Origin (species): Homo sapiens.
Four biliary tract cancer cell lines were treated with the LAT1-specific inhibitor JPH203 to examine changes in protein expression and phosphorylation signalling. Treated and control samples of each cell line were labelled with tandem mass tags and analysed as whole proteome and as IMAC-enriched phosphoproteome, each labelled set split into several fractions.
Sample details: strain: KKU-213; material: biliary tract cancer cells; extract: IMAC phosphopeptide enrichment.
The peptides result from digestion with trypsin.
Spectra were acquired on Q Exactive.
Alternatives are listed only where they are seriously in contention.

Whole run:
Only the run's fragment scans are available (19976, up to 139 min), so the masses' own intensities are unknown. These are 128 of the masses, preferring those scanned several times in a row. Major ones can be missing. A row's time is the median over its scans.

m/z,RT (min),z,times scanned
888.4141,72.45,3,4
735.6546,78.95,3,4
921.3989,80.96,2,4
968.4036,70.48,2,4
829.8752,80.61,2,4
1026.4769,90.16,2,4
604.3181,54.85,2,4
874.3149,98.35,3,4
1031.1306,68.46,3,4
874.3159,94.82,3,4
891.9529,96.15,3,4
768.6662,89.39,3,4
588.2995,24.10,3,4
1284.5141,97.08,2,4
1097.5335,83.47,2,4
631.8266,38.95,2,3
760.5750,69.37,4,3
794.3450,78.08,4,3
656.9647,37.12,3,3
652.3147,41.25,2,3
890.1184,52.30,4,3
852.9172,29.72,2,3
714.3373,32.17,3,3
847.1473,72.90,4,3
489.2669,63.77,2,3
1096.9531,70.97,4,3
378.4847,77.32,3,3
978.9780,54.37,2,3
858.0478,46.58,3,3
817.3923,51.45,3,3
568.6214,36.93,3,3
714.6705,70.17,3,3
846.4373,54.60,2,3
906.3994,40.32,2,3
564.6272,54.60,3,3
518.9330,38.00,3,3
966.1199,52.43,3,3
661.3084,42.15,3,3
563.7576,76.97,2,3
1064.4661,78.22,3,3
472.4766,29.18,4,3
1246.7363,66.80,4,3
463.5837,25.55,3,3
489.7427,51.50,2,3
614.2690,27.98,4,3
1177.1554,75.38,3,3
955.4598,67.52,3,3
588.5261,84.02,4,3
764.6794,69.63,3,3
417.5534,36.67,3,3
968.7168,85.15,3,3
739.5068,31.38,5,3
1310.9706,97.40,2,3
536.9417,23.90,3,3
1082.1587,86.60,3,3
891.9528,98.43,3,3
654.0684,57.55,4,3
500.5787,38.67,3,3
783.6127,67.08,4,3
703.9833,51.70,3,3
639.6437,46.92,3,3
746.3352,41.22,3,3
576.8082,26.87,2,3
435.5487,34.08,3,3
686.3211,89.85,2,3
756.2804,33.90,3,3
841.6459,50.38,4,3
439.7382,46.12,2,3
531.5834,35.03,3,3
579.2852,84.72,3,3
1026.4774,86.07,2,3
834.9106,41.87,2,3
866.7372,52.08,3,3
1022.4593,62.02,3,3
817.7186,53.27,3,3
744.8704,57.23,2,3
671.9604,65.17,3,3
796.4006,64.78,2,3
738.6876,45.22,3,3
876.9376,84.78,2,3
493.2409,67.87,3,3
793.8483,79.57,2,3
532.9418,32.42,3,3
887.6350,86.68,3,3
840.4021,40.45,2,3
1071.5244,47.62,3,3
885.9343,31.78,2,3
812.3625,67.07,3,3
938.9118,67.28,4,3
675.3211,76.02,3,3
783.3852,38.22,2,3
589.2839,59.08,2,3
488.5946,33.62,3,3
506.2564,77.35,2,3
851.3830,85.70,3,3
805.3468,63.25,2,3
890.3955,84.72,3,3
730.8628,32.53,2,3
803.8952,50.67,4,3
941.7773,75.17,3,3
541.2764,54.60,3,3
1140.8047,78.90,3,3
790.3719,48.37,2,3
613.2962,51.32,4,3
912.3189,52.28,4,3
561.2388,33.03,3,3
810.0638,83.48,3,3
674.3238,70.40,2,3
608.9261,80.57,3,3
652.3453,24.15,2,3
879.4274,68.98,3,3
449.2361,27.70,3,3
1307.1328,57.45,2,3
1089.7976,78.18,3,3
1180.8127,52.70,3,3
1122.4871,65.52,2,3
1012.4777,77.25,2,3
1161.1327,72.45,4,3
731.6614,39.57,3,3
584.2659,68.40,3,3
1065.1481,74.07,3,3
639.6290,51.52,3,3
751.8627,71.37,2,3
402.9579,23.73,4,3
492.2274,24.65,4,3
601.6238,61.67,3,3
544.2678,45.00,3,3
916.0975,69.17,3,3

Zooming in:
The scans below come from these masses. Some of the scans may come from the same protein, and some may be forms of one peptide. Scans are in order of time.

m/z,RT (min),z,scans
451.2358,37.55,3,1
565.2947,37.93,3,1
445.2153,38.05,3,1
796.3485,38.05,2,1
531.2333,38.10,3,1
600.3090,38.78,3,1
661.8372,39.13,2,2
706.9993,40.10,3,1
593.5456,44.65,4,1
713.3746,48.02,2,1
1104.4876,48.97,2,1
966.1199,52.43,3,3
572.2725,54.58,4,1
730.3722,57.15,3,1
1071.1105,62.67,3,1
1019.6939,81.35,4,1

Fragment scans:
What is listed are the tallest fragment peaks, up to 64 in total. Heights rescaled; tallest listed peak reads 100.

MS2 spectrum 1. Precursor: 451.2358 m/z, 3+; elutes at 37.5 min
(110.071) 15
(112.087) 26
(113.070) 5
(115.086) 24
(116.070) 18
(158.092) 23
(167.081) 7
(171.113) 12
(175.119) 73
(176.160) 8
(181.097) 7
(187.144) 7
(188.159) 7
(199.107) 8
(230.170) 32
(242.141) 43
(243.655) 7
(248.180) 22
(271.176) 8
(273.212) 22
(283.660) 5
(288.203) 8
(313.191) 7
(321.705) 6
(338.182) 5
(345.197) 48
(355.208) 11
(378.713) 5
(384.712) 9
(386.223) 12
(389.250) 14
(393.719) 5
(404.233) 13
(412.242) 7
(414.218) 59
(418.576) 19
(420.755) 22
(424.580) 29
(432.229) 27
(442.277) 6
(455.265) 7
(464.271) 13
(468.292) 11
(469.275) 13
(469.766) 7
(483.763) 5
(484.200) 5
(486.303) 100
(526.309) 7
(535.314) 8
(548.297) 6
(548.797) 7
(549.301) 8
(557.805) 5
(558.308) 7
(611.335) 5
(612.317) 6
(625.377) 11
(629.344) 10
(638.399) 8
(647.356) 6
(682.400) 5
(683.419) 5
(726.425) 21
What each peak is: 175.119 is y1 +R | 288.203 is y2 +L | 389.250 is y3 +T | 486.303 is y4 +P | 243.655 is y4++ | 321.705 is y5++ +R | 420.755 is y7++ +PT | 345.197 is b1 +[TMT6plex]-D | 158.092 is y1-NH3 | 271.176 is y2-NH3 | 468.292 is y4-H2O | 469.275 is y4-NH3 | 625.377 is y5-NH3 | 313.191 is y5-NH3++ | 726.425 is y6-NH3 | 412.242 is y7-NH3++ | 455.265 is y8-H3PO4++ | 414.218 is b2-H3PO4 | 612.317 is b4-H3PO4 | 384.712 is b5-H3PO4++ | 483.763 is b7-H3PO4++ | 484.200 is a2 | 418.576 is precursor-H3PO4+++ | 171.113 is internal PT-CO | 181.097 is internal PT-H2O | 199.107 is internal PT | 355.208 is internal PTR | 112.087 is Imm-R-NH3 | 230.170 is cleaved tag
Proposed peptides:
1. [TMT6plex]-DS[Phospho]PTRPTLR | 95%

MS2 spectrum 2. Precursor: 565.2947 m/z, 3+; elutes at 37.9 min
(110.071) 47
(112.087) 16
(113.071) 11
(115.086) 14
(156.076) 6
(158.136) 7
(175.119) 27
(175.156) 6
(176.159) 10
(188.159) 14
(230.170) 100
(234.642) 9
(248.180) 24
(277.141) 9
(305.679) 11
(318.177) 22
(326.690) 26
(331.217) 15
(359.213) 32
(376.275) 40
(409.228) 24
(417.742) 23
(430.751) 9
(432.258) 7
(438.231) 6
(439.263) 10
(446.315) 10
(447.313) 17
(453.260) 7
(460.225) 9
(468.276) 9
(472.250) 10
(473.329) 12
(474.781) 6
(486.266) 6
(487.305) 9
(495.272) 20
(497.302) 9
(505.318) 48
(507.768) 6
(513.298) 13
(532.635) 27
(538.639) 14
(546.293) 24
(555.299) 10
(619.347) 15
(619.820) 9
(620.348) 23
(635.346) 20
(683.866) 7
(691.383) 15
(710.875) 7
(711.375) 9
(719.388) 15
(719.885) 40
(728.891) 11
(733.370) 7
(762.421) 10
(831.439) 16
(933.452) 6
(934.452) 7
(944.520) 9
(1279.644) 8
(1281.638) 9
What each peak is: 376.275 is y1 +K[TMT6plex] | 505.318 is y2 +E | 620.348 is y3 +D | 691.383 is y4 +A | 762.421 is y5 +A | 359.213 is b1 +[TMT6plex]-E | 326.690 is b3++ +HR | 487.305 is y2-H2O | 831.439 is y6-H3PO4 | 944.520 is y7-H3PO4 | 619.347 is y9-H3PO4++ | 635.346 is b3-NH3 | 318.177 is b3-NH3++ | 417.742 is b5-H3PO4++ | 453.260 is b6-H3PO4++ | 546.293 is b8-H3PO4++ | 331.217 is a1 | 468.276 is a2 | 532.635 is precursor-H3PO4+++ | 110.071 is Imm-H | 112.087 is Imm-R-NH3 | 230.170 is cleaved tag
Proposed peptides:
1. [TMT6plex]-EHRLS[Phospho]AADEK[TMT6plex] | 99%

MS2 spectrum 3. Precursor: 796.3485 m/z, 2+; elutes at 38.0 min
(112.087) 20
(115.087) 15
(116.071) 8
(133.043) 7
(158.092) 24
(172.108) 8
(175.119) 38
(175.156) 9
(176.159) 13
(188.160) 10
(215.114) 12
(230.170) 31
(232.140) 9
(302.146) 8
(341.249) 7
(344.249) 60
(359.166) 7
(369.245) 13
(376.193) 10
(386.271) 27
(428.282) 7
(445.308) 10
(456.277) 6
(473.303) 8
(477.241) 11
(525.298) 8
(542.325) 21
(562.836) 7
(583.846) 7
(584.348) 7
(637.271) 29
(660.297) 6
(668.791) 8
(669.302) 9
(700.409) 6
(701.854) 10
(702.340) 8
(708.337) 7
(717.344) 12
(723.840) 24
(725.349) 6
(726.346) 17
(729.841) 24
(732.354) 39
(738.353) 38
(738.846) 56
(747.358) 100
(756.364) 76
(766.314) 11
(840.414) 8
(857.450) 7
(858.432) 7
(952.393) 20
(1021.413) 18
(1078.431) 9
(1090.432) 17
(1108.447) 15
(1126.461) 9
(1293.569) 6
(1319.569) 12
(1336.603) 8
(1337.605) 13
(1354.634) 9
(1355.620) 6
What each peak is: 175.119 is y1 +R | 232.140 is y2 +G | 376.193 is y4 +GS | 477.241 is y5 +T | 637.271 is y6 +C[Carbamidomethyl] | 766.314 is y7 +E | 952.393 is y8 +W | 386.271 is b1 +[TMT6plex]-R | 473.303 is b2 +S | 158.092 is y1-NH3 | 215.114 is y2-NH3 | 302.146 is y3-NH3 | 359.166 is y4-NH3 | 1021.413 is y9-H3PO4 | 1108.447 is y10-H3PO4 | 456.277 is b2-NH3 | 542.325 is b3-H3PO4 | 857.450 is b5-H3PO4 | 660.297 is b10-H3PO4++ | 445.308 is a2 | 747.358 is precursor-H3PO4++ | 112.087 is Imm-R-NH3 | 133.043 is Imm-C(cam) | 230.170 is cleaved tag
Proposed peptides:
1. [TMT6plex]-RSS[Phospho]WEC[Carbamidomethyl]TGSGR | 99%

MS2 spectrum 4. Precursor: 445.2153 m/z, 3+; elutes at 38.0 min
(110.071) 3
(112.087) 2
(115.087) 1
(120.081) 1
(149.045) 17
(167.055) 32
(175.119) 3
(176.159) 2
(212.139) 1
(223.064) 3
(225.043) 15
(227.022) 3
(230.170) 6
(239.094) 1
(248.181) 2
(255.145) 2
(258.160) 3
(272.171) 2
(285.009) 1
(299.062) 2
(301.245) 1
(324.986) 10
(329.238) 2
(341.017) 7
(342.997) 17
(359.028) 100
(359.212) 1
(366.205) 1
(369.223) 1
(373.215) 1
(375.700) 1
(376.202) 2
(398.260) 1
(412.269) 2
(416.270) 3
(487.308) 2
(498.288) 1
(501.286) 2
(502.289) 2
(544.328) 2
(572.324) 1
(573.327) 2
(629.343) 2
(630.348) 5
What each peak is: nothing assigned
Proposed peptides: not identified

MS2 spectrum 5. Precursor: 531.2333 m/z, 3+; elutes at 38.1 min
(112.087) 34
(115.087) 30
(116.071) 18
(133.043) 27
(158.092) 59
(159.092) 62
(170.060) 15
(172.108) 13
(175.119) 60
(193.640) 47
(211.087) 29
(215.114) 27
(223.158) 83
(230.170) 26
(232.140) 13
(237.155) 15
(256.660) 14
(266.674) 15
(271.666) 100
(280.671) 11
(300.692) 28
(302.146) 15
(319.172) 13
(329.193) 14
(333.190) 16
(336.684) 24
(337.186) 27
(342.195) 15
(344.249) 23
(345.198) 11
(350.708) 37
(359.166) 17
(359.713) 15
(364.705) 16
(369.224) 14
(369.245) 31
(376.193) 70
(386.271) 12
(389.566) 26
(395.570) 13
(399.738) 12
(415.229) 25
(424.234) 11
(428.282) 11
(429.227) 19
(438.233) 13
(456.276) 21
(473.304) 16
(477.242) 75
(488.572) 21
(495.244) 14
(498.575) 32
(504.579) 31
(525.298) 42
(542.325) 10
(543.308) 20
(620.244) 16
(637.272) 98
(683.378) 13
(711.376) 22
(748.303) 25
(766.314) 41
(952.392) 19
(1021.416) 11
Same neutral mass as scan 3, in a different charge state and at about the same time. Recurring here: scan 3's b2, y1, y2, y4, y5, y6, y7 and y8.
What each peak is: 175.119 is y1 +R | 232.140 is y2 +G | 319.172 is y3 +S | 376.193 is y4 +G | 477.242 is y5 +T | 637.272 is y6 +C[Carbamidomethyl] | 766.314 is y7 +E | 952.392 is y8 +W | 386.271 is b1 +[TMT6plex]-R | 193.640 is b1++ | 473.304 is b2 +S | 237.155 is b2++ | 158.092 is y1-NH3 | 215.114 is y2-NH3 | 302.146 is y3-NH3 | 359.166 is y4-NH3 | 620.244 is y6-NH3 | 748.303 is y7-H2O | 1021.416 is y9-H3PO4 | 456.276 is b2-NH3 | 542.325 is b3-H3PO4 | 271.666 is b3-H3PO4++ | 364.705 is b4-H3PO4++ | 429.227 is b5-H3PO4++ | 498.575 is precursor-H3PO4+++ | 112.087 is Imm-R-NH3 | 133.043 is Imm-C(cam) | 159.092 is Imm-W | 230.170 is cleaved tag
Proposed peptides:
1. [TMT6plex]-RSS[Phospho]WEC[Carbamidomethyl]TGSGR | 99%

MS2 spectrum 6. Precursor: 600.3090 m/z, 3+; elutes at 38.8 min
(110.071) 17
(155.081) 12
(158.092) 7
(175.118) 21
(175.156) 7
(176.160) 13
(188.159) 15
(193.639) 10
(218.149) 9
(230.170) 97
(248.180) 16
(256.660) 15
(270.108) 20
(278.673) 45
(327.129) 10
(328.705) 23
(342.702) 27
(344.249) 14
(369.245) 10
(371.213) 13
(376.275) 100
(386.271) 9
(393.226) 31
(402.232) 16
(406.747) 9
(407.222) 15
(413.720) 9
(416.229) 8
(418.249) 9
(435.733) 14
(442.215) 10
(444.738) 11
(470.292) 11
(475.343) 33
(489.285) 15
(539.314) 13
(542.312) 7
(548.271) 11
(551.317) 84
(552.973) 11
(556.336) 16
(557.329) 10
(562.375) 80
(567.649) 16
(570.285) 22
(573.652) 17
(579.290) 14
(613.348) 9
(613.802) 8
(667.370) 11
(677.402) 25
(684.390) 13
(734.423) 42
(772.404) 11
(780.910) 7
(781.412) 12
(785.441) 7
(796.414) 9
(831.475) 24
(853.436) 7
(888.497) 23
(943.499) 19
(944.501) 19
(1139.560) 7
What each peak is: 376.275 is y1 +K[TMT6plex] | 475.343 is y2 +V | 562.375 is y3 +S | 677.402 is y4 +D | 734.423 is y5 +G | 831.475 is y6 +P | 888.497 is y7 +G | 386.271 is b1 +[TMT6plex]-R | 193.639 is b1++ | 470.292 is b2-NH3 | 556.336 is b3-H3PO4 | 278.673 is b3-H3PO4++ | 342.702 is b4-H3PO4++ | 407.222 is b5-H3PO4++ | 435.733 is b6-H3PO4++ | 1139.560 is b9-H3PO4 | 570.285 is b9-H3PO4++ | 613.802 is b10-H3PO4++ | 567.649 is precursor-H3PO4+++ | 155.081 is internal GP | 270.108 is internal PGD | 327.129 is internal GPGD | 230.170 is cleaved tag
Proposed peptides:
1. [TMT6plex]-RTS[Phospho]QEGPGDSVK[TMT6plex] | 95%

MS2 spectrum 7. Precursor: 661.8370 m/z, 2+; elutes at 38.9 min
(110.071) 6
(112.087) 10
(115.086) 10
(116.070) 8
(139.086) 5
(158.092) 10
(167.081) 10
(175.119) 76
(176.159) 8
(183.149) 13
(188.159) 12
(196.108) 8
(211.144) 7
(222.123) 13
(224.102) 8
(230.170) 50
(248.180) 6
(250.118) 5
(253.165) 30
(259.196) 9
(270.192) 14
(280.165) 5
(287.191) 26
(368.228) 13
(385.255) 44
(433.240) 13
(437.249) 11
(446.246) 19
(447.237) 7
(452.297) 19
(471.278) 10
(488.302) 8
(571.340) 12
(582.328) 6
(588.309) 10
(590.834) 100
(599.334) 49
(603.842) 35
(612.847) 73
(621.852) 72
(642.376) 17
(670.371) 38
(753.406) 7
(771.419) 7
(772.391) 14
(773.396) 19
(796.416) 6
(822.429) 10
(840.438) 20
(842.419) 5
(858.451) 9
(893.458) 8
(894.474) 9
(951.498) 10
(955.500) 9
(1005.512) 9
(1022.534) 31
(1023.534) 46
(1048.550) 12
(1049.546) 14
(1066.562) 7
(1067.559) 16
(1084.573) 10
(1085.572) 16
What each peak is: 175.119 is y1 +R | 385.255 is y3 +PI | 287.191 is b1 +[TMT6plex]-G | 471.278 is b3 +PS | 599.334 is b4 +Q | 670.371 is b5 +A | 771.419 is b6 +T | 158.092 is y1-NH3 | 270.192 is y2-H2O | 368.228 is y3-NH3 | 753.406 is b6-H2O | 840.438 is b7-H3PO4 | 259.196 is a1 | 571.340 is a4 | 642.376 is a5 | 612.847 is precursor-H3PO4++ | 112.087 is Imm-R-NH3 | 230.170 is cleaved tag
Proposed peptides:
1. [TMT6plex]-GPSQATS[Phospho]PIR | 98%

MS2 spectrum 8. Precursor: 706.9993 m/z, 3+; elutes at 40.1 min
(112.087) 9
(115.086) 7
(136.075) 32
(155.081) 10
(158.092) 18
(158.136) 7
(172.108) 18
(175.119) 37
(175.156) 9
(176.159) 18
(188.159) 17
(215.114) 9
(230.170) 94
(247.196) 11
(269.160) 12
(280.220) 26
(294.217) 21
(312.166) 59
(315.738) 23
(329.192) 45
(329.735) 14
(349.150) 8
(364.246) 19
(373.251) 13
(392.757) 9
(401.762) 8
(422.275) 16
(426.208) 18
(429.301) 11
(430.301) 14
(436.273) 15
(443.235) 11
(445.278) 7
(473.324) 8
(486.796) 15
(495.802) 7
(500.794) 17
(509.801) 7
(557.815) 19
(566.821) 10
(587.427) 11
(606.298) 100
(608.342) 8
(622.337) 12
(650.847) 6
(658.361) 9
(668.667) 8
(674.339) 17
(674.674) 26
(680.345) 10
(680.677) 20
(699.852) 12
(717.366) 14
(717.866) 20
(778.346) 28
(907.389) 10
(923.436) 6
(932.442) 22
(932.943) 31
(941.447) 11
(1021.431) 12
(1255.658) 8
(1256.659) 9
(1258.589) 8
What each peak is: 175.119 is y1 +R | 329.192 is y3 +PG | 443.235 is y4 +N | 606.298 is y5 +Y | 778.346 is y7 +GD | 907.389 is y8 +E | 1021.431 is y9 +N | 587.427 is b1 +[TMT6plex]-K[TMT6plex] | 294.217 is b1++ | 329.735 is b2++ +A | 373.251 is b3++ +S | 401.762 is b4++ +G | 158.092 is y1-NH3 | 215.114 is y2-NH3 | 312.166 is y3-NH3 | 426.208 is y4-NH3 | 364.246 is b3-H2O++ | 392.757 is b4-H2O++ | 436.273 is b5-H3PO4++ | 500.794 is b6-H3PO4++ | 557.815 is b7-H3PO4++ | 622.337 is b8-H3PO4++ | 650.847 is b9-H3PO4++ | 674.339 is precursor-H3PO4+++ | 155.081 is internal PG | 112.087 is Imm-R-NH3 | 136.075 is Imm-Y | 230.170 is cleaved tag | 674.674 is precursor-H3PO4+++ M+1
Proposed peptides:
1. [TMT6plex]-K[TMT6plex]ASGS[Phospho]ENEGDYNPGR | 55%
2. [TMT6plex]-K[TMT6plex]AS[Phospho]GSENEGDYNPGR | 45%
Same sequence; the site is what is uncertain.

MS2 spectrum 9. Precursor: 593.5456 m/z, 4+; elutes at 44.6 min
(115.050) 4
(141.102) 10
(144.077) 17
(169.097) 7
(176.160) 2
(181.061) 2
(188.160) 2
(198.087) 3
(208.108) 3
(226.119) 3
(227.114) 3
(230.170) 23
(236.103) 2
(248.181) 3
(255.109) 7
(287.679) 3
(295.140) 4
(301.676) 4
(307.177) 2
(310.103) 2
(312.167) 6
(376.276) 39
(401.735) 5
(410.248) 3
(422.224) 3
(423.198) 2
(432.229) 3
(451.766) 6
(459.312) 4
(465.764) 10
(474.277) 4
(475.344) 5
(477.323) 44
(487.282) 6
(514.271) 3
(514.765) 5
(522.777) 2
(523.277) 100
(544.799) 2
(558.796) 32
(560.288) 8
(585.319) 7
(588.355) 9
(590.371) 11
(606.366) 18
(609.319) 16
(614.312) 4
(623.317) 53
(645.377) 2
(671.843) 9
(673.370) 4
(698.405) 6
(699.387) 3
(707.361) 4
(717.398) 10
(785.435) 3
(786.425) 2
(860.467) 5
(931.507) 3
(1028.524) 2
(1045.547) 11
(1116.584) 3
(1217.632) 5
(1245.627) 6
What each peak is: 376.276 is y1 +K[TMT6plex] | 477.323 is y2 +T | 606.366 is y3 +E | 301.676 is b3++ +[TMT6plex]-RSE | 401.735 is b5++ +LS | 465.764 is b6++ +Q | 1045.547 is b7 +D | 523.277 is b7++ | 1116.584 is b8 +A | 558.796 is b8++ | 1245.627 is b9 +E | 623.317 is b9++ | 671.843 is b10++ +P | 707.361 is b11++ +A | 459.312 is y2-H2O | 588.355 is y3-H2O | 717.398 is y4-NH3 | 860.467 is y6-H3PO4 | 931.507 is y7-H3PO4 | 585.319 is b3-NH3 | 698.405 is b4-NH3 | 785.435 is b5-NH3 | 1028.524 is b7-NH3 | 514.271 is b7-H2O++ | 514.765 is b7-NH3++ | 614.312 is b9-H2O++ | 1217.632 is a9 | 141.102 is internal PA-CO | 169.097 is internal PA | 226.119 is internal PAG | 230.170 is cleaved tag
Proposed peptides:
1. [TMT6plex]-RSELSQDAEPAGS[Phospho]QETK[TMT6plex] | 99%

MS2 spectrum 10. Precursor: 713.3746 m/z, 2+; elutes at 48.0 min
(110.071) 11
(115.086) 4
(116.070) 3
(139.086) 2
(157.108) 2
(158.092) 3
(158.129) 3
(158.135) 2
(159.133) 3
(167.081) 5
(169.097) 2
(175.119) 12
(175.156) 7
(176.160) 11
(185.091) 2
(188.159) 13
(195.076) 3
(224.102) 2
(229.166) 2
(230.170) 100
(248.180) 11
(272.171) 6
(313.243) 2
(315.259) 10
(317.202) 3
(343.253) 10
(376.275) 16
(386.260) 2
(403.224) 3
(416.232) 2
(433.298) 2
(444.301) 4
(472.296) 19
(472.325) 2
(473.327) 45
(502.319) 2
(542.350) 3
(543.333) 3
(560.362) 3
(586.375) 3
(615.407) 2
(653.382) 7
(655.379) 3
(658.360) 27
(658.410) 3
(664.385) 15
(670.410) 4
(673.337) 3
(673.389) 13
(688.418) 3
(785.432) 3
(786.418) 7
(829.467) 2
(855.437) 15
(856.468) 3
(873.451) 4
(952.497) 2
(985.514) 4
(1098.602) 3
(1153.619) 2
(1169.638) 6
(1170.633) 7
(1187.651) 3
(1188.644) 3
What each peak is: 376.275 is y1 +K[TMT6plex] | 473.327 is y2 +P | 343.253 is b1 +[TMT6plex]-L | 472.296 is b2 +E | 543.333 is b3 +A | 658.360 is b4 +D | 786.418 is b5 +Q | 542.350 is y3-H3PO4 | 670.410 is y4-H3PO4 | 785.432 is y5-H3PO4 | 856.468 is y6-H3PO4 | 985.514 is y7-H3PO4 | 855.437 is b6-H3PO4 | 952.497 is b7-H3PO4 | 315.259 is a1 | 444.301 is a2 | 664.385 is precursor-H3PO4++ | 230.170 is cleaved tag
Proposed peptides:
1. [TMT6plex]-LEADQS[Phospho]PK[TMT6plex] | 99%

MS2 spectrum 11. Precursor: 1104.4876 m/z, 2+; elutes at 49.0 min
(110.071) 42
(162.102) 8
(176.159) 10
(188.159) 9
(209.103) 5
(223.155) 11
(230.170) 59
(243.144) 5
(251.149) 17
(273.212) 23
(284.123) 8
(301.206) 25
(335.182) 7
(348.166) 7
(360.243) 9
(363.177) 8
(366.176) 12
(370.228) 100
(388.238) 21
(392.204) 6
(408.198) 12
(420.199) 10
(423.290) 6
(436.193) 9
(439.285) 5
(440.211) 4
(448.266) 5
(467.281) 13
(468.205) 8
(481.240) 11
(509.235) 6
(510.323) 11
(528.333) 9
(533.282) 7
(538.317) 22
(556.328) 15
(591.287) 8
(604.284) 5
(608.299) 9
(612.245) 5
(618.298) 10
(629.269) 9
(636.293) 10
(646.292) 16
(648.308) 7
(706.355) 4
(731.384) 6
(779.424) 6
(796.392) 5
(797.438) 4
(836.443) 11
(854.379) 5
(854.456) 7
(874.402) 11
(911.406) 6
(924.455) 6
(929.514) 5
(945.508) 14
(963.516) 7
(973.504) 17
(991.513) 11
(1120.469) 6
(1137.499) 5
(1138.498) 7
What each peak is: nothing assigned
Proposed peptides: no peptide assigned

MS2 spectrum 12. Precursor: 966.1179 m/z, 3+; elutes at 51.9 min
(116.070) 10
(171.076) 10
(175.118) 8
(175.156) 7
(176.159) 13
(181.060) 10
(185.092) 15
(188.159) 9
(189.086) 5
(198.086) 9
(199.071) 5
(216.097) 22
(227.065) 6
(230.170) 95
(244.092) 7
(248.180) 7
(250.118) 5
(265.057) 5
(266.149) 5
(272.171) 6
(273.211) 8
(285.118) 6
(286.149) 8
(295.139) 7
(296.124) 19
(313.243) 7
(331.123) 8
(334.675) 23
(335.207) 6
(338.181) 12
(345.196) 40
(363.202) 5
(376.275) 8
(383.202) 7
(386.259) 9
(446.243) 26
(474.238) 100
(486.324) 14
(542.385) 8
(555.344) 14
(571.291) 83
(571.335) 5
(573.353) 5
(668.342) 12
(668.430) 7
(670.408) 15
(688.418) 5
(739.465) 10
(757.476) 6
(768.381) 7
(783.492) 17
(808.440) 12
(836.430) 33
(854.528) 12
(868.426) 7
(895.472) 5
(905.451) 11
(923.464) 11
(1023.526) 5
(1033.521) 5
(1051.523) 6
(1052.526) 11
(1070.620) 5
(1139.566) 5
What each peak is: 116.070 is y1 +P | 768.381 is y4 +K[TMT6plex]QS[Phospho] | 345.196 is b1 +[TMT6plex]-D | 474.238 is b2 +E | 571.291 is b3 +P | 668.342 is b4 +P | 836.430 is b6 +PA | 923.464 is b7 +S | 1051.523 is b8 +Q | 185.092 is y2-H3PO4 | 265.057 is y2-H2O | 670.408 is y4-H3PO4 | 783.492 is y5-H3PO4 | 854.528 is y6-H3PO4 | 905.451 is b7-H2O | 1033.521 is b8-H2O | 446.243 is a2 | 808.440 is a6 | 895.472 is a7 | 1023.526 is a8 | 171.076 is internal ST-H2O | 189.086 is internal ST | 198.086 is internal SQ-H2O | 216.097 is internal SQ | 244.092 is internal QD | 266.149 is internal PPA | 331.123 is internal SQD | 363.202 is internal PPPA | 486.324 is internal K[TMT6plex]Q | 542.385 is internal ALK[TMT6plex] | 230.170 is cleaved tag
Proposed peptides:
1. [TMT6plex]-DEPPPASQSTSQDC[Carbamidomethyl]SQALK[TMT6plex]QS[Phospho]P | 99%

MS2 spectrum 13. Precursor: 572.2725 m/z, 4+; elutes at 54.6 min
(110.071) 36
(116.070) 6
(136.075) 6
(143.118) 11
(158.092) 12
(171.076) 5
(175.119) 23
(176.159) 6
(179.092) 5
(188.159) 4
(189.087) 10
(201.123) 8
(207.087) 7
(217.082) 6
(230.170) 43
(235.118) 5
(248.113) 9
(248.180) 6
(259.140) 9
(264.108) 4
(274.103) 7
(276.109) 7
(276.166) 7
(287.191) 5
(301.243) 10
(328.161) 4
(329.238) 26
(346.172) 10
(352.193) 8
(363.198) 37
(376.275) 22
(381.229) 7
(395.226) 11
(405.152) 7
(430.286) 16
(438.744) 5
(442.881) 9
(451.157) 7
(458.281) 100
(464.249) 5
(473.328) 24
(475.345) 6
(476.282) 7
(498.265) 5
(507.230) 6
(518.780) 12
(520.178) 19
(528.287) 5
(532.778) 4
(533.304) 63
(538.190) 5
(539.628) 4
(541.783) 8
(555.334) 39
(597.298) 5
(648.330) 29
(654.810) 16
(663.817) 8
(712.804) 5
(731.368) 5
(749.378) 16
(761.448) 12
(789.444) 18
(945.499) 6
What each peak is: 175.119 is y1 +R | 276.166 is y2 +T | 363.198 is y3 +S | 476.282 is y4 +L | 533.304 is y5 +G | 648.330 is y6 +D | 749.378 is y7 +T | 329.238 is b1 +[TMT6plex]-V | 458.281 is b2 +E | 555.334 is b3 +P | 789.444 is b5 +PH | 395.226 is b5++ | 438.744 is b6++ +S | 712.804 is b10++ | 158.092 is y1-NH3 | 259.140 is y2-NH3 | 346.172 is y3-NH3 | 731.368 is y7-H2O | 945.499 is b7-H3PO4 | 541.783 is b8-H3PO4++ | 663.817 is b10-H3PO4++ | 301.243 is a1 | 430.286 is a2 | 761.448 is a5 | 171.076 is internal ST-H2O | 189.087 is internal ST | 201.123 is internal LS | 217.082 is internal TD | 235.118 is internal PH | 274.103 is internal TDG | 110.071 is Imm-H | 230.170 is cleaved tag
Proposed peptides:
1. [TMT6plex]-VEPPHSS[Phospho]HEDLTDGLSTR | 75%
2. [TMT6plex]-VEPPHS[Phospho]SHEDLTDGLSTR | 25%
Same sequence; the site is what is uncertain.

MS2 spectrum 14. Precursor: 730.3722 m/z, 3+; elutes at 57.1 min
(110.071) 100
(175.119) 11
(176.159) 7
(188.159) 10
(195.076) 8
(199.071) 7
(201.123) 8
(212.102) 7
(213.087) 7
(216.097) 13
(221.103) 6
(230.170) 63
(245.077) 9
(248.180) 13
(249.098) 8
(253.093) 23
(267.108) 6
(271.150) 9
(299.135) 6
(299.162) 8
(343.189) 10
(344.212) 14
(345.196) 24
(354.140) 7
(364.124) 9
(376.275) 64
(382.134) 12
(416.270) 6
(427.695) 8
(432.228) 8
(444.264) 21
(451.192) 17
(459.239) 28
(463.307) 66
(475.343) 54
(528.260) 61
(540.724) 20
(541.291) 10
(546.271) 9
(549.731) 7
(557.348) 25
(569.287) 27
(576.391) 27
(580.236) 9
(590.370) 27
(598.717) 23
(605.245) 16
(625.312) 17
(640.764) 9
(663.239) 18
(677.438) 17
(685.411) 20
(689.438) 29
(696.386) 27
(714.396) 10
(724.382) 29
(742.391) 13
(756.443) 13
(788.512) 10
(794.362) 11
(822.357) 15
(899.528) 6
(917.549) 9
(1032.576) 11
What each peak is: 376.275 is y1 +K[TMT6plex] | 475.343 is y2 +V | 590.370 is y3 +D | 689.438 is y4 +V | 788.512 is y5 +V | 917.549 is y6 +E | 1032.576 is y7 +D | 344.212 is b1 +[TMT6plex]-N | 459.239 is b2 +D | 822.357 is b5 +S[Phospho]PV | 528.260 is b3-H3PO4 | 625.312 is b4-H3PO4 | 724.382 is b5-H3PO4 | 794.362 is a5 | 354.140 is internal THD | 364.124 is internal S[Phospho]PV | 382.134 is internal HDE | 451.192 is internal PTHD | 580.236 is internal PTHDE | 110.071 is Imm-H | 230.170 is cleaved tag
Proposed peptides:
1. [TMT6plex]-NDS[Phospho]PVPTHDEVVDVK[TMT6plex] | 75%
2. [TMT6plex]-NDSPVPT[Phospho]HDEVVDVK[TMT6plex] | 15%
Same sequence; the site is what is uncertain.

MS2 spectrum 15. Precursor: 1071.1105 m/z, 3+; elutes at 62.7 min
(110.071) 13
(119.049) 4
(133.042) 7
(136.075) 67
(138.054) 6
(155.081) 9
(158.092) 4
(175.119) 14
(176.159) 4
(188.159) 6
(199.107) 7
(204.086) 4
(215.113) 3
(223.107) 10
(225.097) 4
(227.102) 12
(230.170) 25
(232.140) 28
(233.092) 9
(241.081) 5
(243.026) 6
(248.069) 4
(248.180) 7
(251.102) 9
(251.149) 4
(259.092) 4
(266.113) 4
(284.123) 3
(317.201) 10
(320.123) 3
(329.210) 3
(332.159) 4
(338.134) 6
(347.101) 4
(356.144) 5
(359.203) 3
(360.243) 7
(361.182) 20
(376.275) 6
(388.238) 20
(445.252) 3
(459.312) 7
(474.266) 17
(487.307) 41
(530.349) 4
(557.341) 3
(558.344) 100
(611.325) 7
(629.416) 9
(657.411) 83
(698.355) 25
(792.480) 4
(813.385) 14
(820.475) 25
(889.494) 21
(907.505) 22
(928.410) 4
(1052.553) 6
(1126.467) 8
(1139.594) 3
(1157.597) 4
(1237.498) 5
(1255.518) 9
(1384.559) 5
What each peak is: 175.119 is y1 +R | 232.140 is y2 +G | 361.182 is y3 +E | 474.266 is y4 +L | 611.325 is y5 +H | 698.355 is y6 +S | 813.385 is y7 +D | 928.410 is y8 +D | 317.201 is b1 +[TMT6plex]-S | 388.238 is b2 +A | 487.307 is b3 +V | 558.344 is b4 +A | 657.411 is b5 +V | 820.475 is b6 +Y | 907.505 is b7 +S | 1157.597 is b9 +YS | 158.092 is y1-NH3 | 215.113 is y2-NH3 | 1126.467 is y10-H3PO4 | 1255.518 is y11-H3PO4 | 1384.559 is y12-H3PO4 | 889.494 is b7-H2O | 1052.553 is b8-H2O | 1139.594 is b9-H2O | 360.243 is a2 | 459.312 is a3 | 530.349 is a4 | 629.416 is a5 | 792.480 is a6 | 155.081 is internal GP | 199.107 is internal PE-CO | 223.107 is internal YS-CO | 225.097 is internal SH | 227.102 is internal PE | 233.092 is internal YS-H2O | 241.081 is internal EE-H2O | 248.069 is internal SC[Carbamidomethyl] | 251.102 is internal YS | 251.149 is internal HL | 259.092 is internal EE | 266.113 is internal EGP-H2O | 284.123 is internal EGP | 320.123 is internal SYS-H2O | 338.134 is internal SYS | 347.101 is internal C[Carbamidomethyl]EG | 356.144 is internal PEE | 110.071 is Imm-H | 133.042 is Imm-C(cam) | 136.075 is Imm-Y | 230.170 is cleaved tag
Proposed peptides:
1. [TMT6plex]-SAVAVYSYSC[Carbamidomethyl]EGPEEES[Phospho]EDDSHLEGR | 99%

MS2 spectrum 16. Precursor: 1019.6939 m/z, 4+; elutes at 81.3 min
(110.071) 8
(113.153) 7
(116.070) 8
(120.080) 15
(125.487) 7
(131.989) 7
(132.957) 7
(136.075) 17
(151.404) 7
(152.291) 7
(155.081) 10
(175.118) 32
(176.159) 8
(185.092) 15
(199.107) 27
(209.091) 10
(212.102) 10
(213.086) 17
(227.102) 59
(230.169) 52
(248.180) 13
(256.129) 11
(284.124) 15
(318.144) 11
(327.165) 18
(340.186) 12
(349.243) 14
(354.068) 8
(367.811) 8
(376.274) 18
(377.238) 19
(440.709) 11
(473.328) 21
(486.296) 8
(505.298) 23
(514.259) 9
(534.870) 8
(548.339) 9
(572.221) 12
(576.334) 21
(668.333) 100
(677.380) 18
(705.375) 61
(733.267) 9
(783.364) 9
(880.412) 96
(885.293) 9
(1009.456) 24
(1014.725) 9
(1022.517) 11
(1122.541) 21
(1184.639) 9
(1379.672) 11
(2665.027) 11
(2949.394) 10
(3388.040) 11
What each peak is: nothing assigned
Proposed peptides: unidentified

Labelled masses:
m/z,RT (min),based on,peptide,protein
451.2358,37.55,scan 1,[TMT6plex]-DS[Phospho]PTRPTLR,MICAL3
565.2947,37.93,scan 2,[TMT6plex]-EHRLS[Phospho]AADEK[TMT6plex],MIA3
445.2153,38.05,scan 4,unlabelled,-
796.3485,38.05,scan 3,[TMT6plex]-RSS[Phospho]WEC[Carbamidomethyl]TGSGR,EXPH5
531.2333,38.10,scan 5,[TMT6plex]-RSS[Phospho]WEC[Carbamidomethyl]TGSGR,EXPH5
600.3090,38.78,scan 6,[TMT6plex]-RTS[Phospho]QEGPGDSVK[TMT6plex],KLC4
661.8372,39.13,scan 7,[TMT6plex]-GPSQATS[Phospho]PIR,MICAL3
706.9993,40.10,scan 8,[TMT6plex]-K[TMT6plex]ASGS[Phospho]ENEGDYNPGR (site uncertain),TOP2B
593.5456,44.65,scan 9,[TMT6plex]-RSELSQDAEPAGS[Phospho]QETK[TMT6plex],UTP14A
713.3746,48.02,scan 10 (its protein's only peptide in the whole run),[TMT6plex]-LEADQS[Phospho]PK[TMT6plex],CENPF (rests on one peptide)
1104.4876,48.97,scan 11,unlabelled,-
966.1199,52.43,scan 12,[TMT6plex]-DEPPPASQSTSQDC[Carbamidomethyl]SQALK[TMT6plex]QS[Phospho]P,MIA3
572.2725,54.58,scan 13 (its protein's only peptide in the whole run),[TMT6plex]-VEPPHSS[Phospho]HEDLTDGLSTR (site uncertain),TMEM94 (rests on one peptide)
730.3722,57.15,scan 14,[TMT6plex]-NDS[Phospho]PVPTHDEVVDVK[TMT6plex] (site uncertain),EXPH5
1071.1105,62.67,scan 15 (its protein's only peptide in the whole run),[TMT6plex]-SAVAVYSYSC[Carbamidomethyl]EGPEEES[Phospho]EDDSHLEGR,FTO (rests on one peptide)
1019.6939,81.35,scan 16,unlabelled,-

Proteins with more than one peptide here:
- Scans 1 and 7: 2 peptides of [F-actin]-monooxygenase MICAL3 (MICAL3, Q7RTP6). These scans cover residues 1150-1159 and 1648-1656 of its 2002 residues.
- Scans 2 and 12: 2 peptides of Transport and Golgi organization protein 1 homolog (MIA3, Q5JRA6). These scans cover residues 1549-1558 and 1886-1907 of its 1907 residues.
- Scans 3, 5 and 14: 2 peptides of Exophilin-5 (EXPH5, Q8NEV8). These scans cover residues 946-960 and 1442-1452 of its 1989 residues.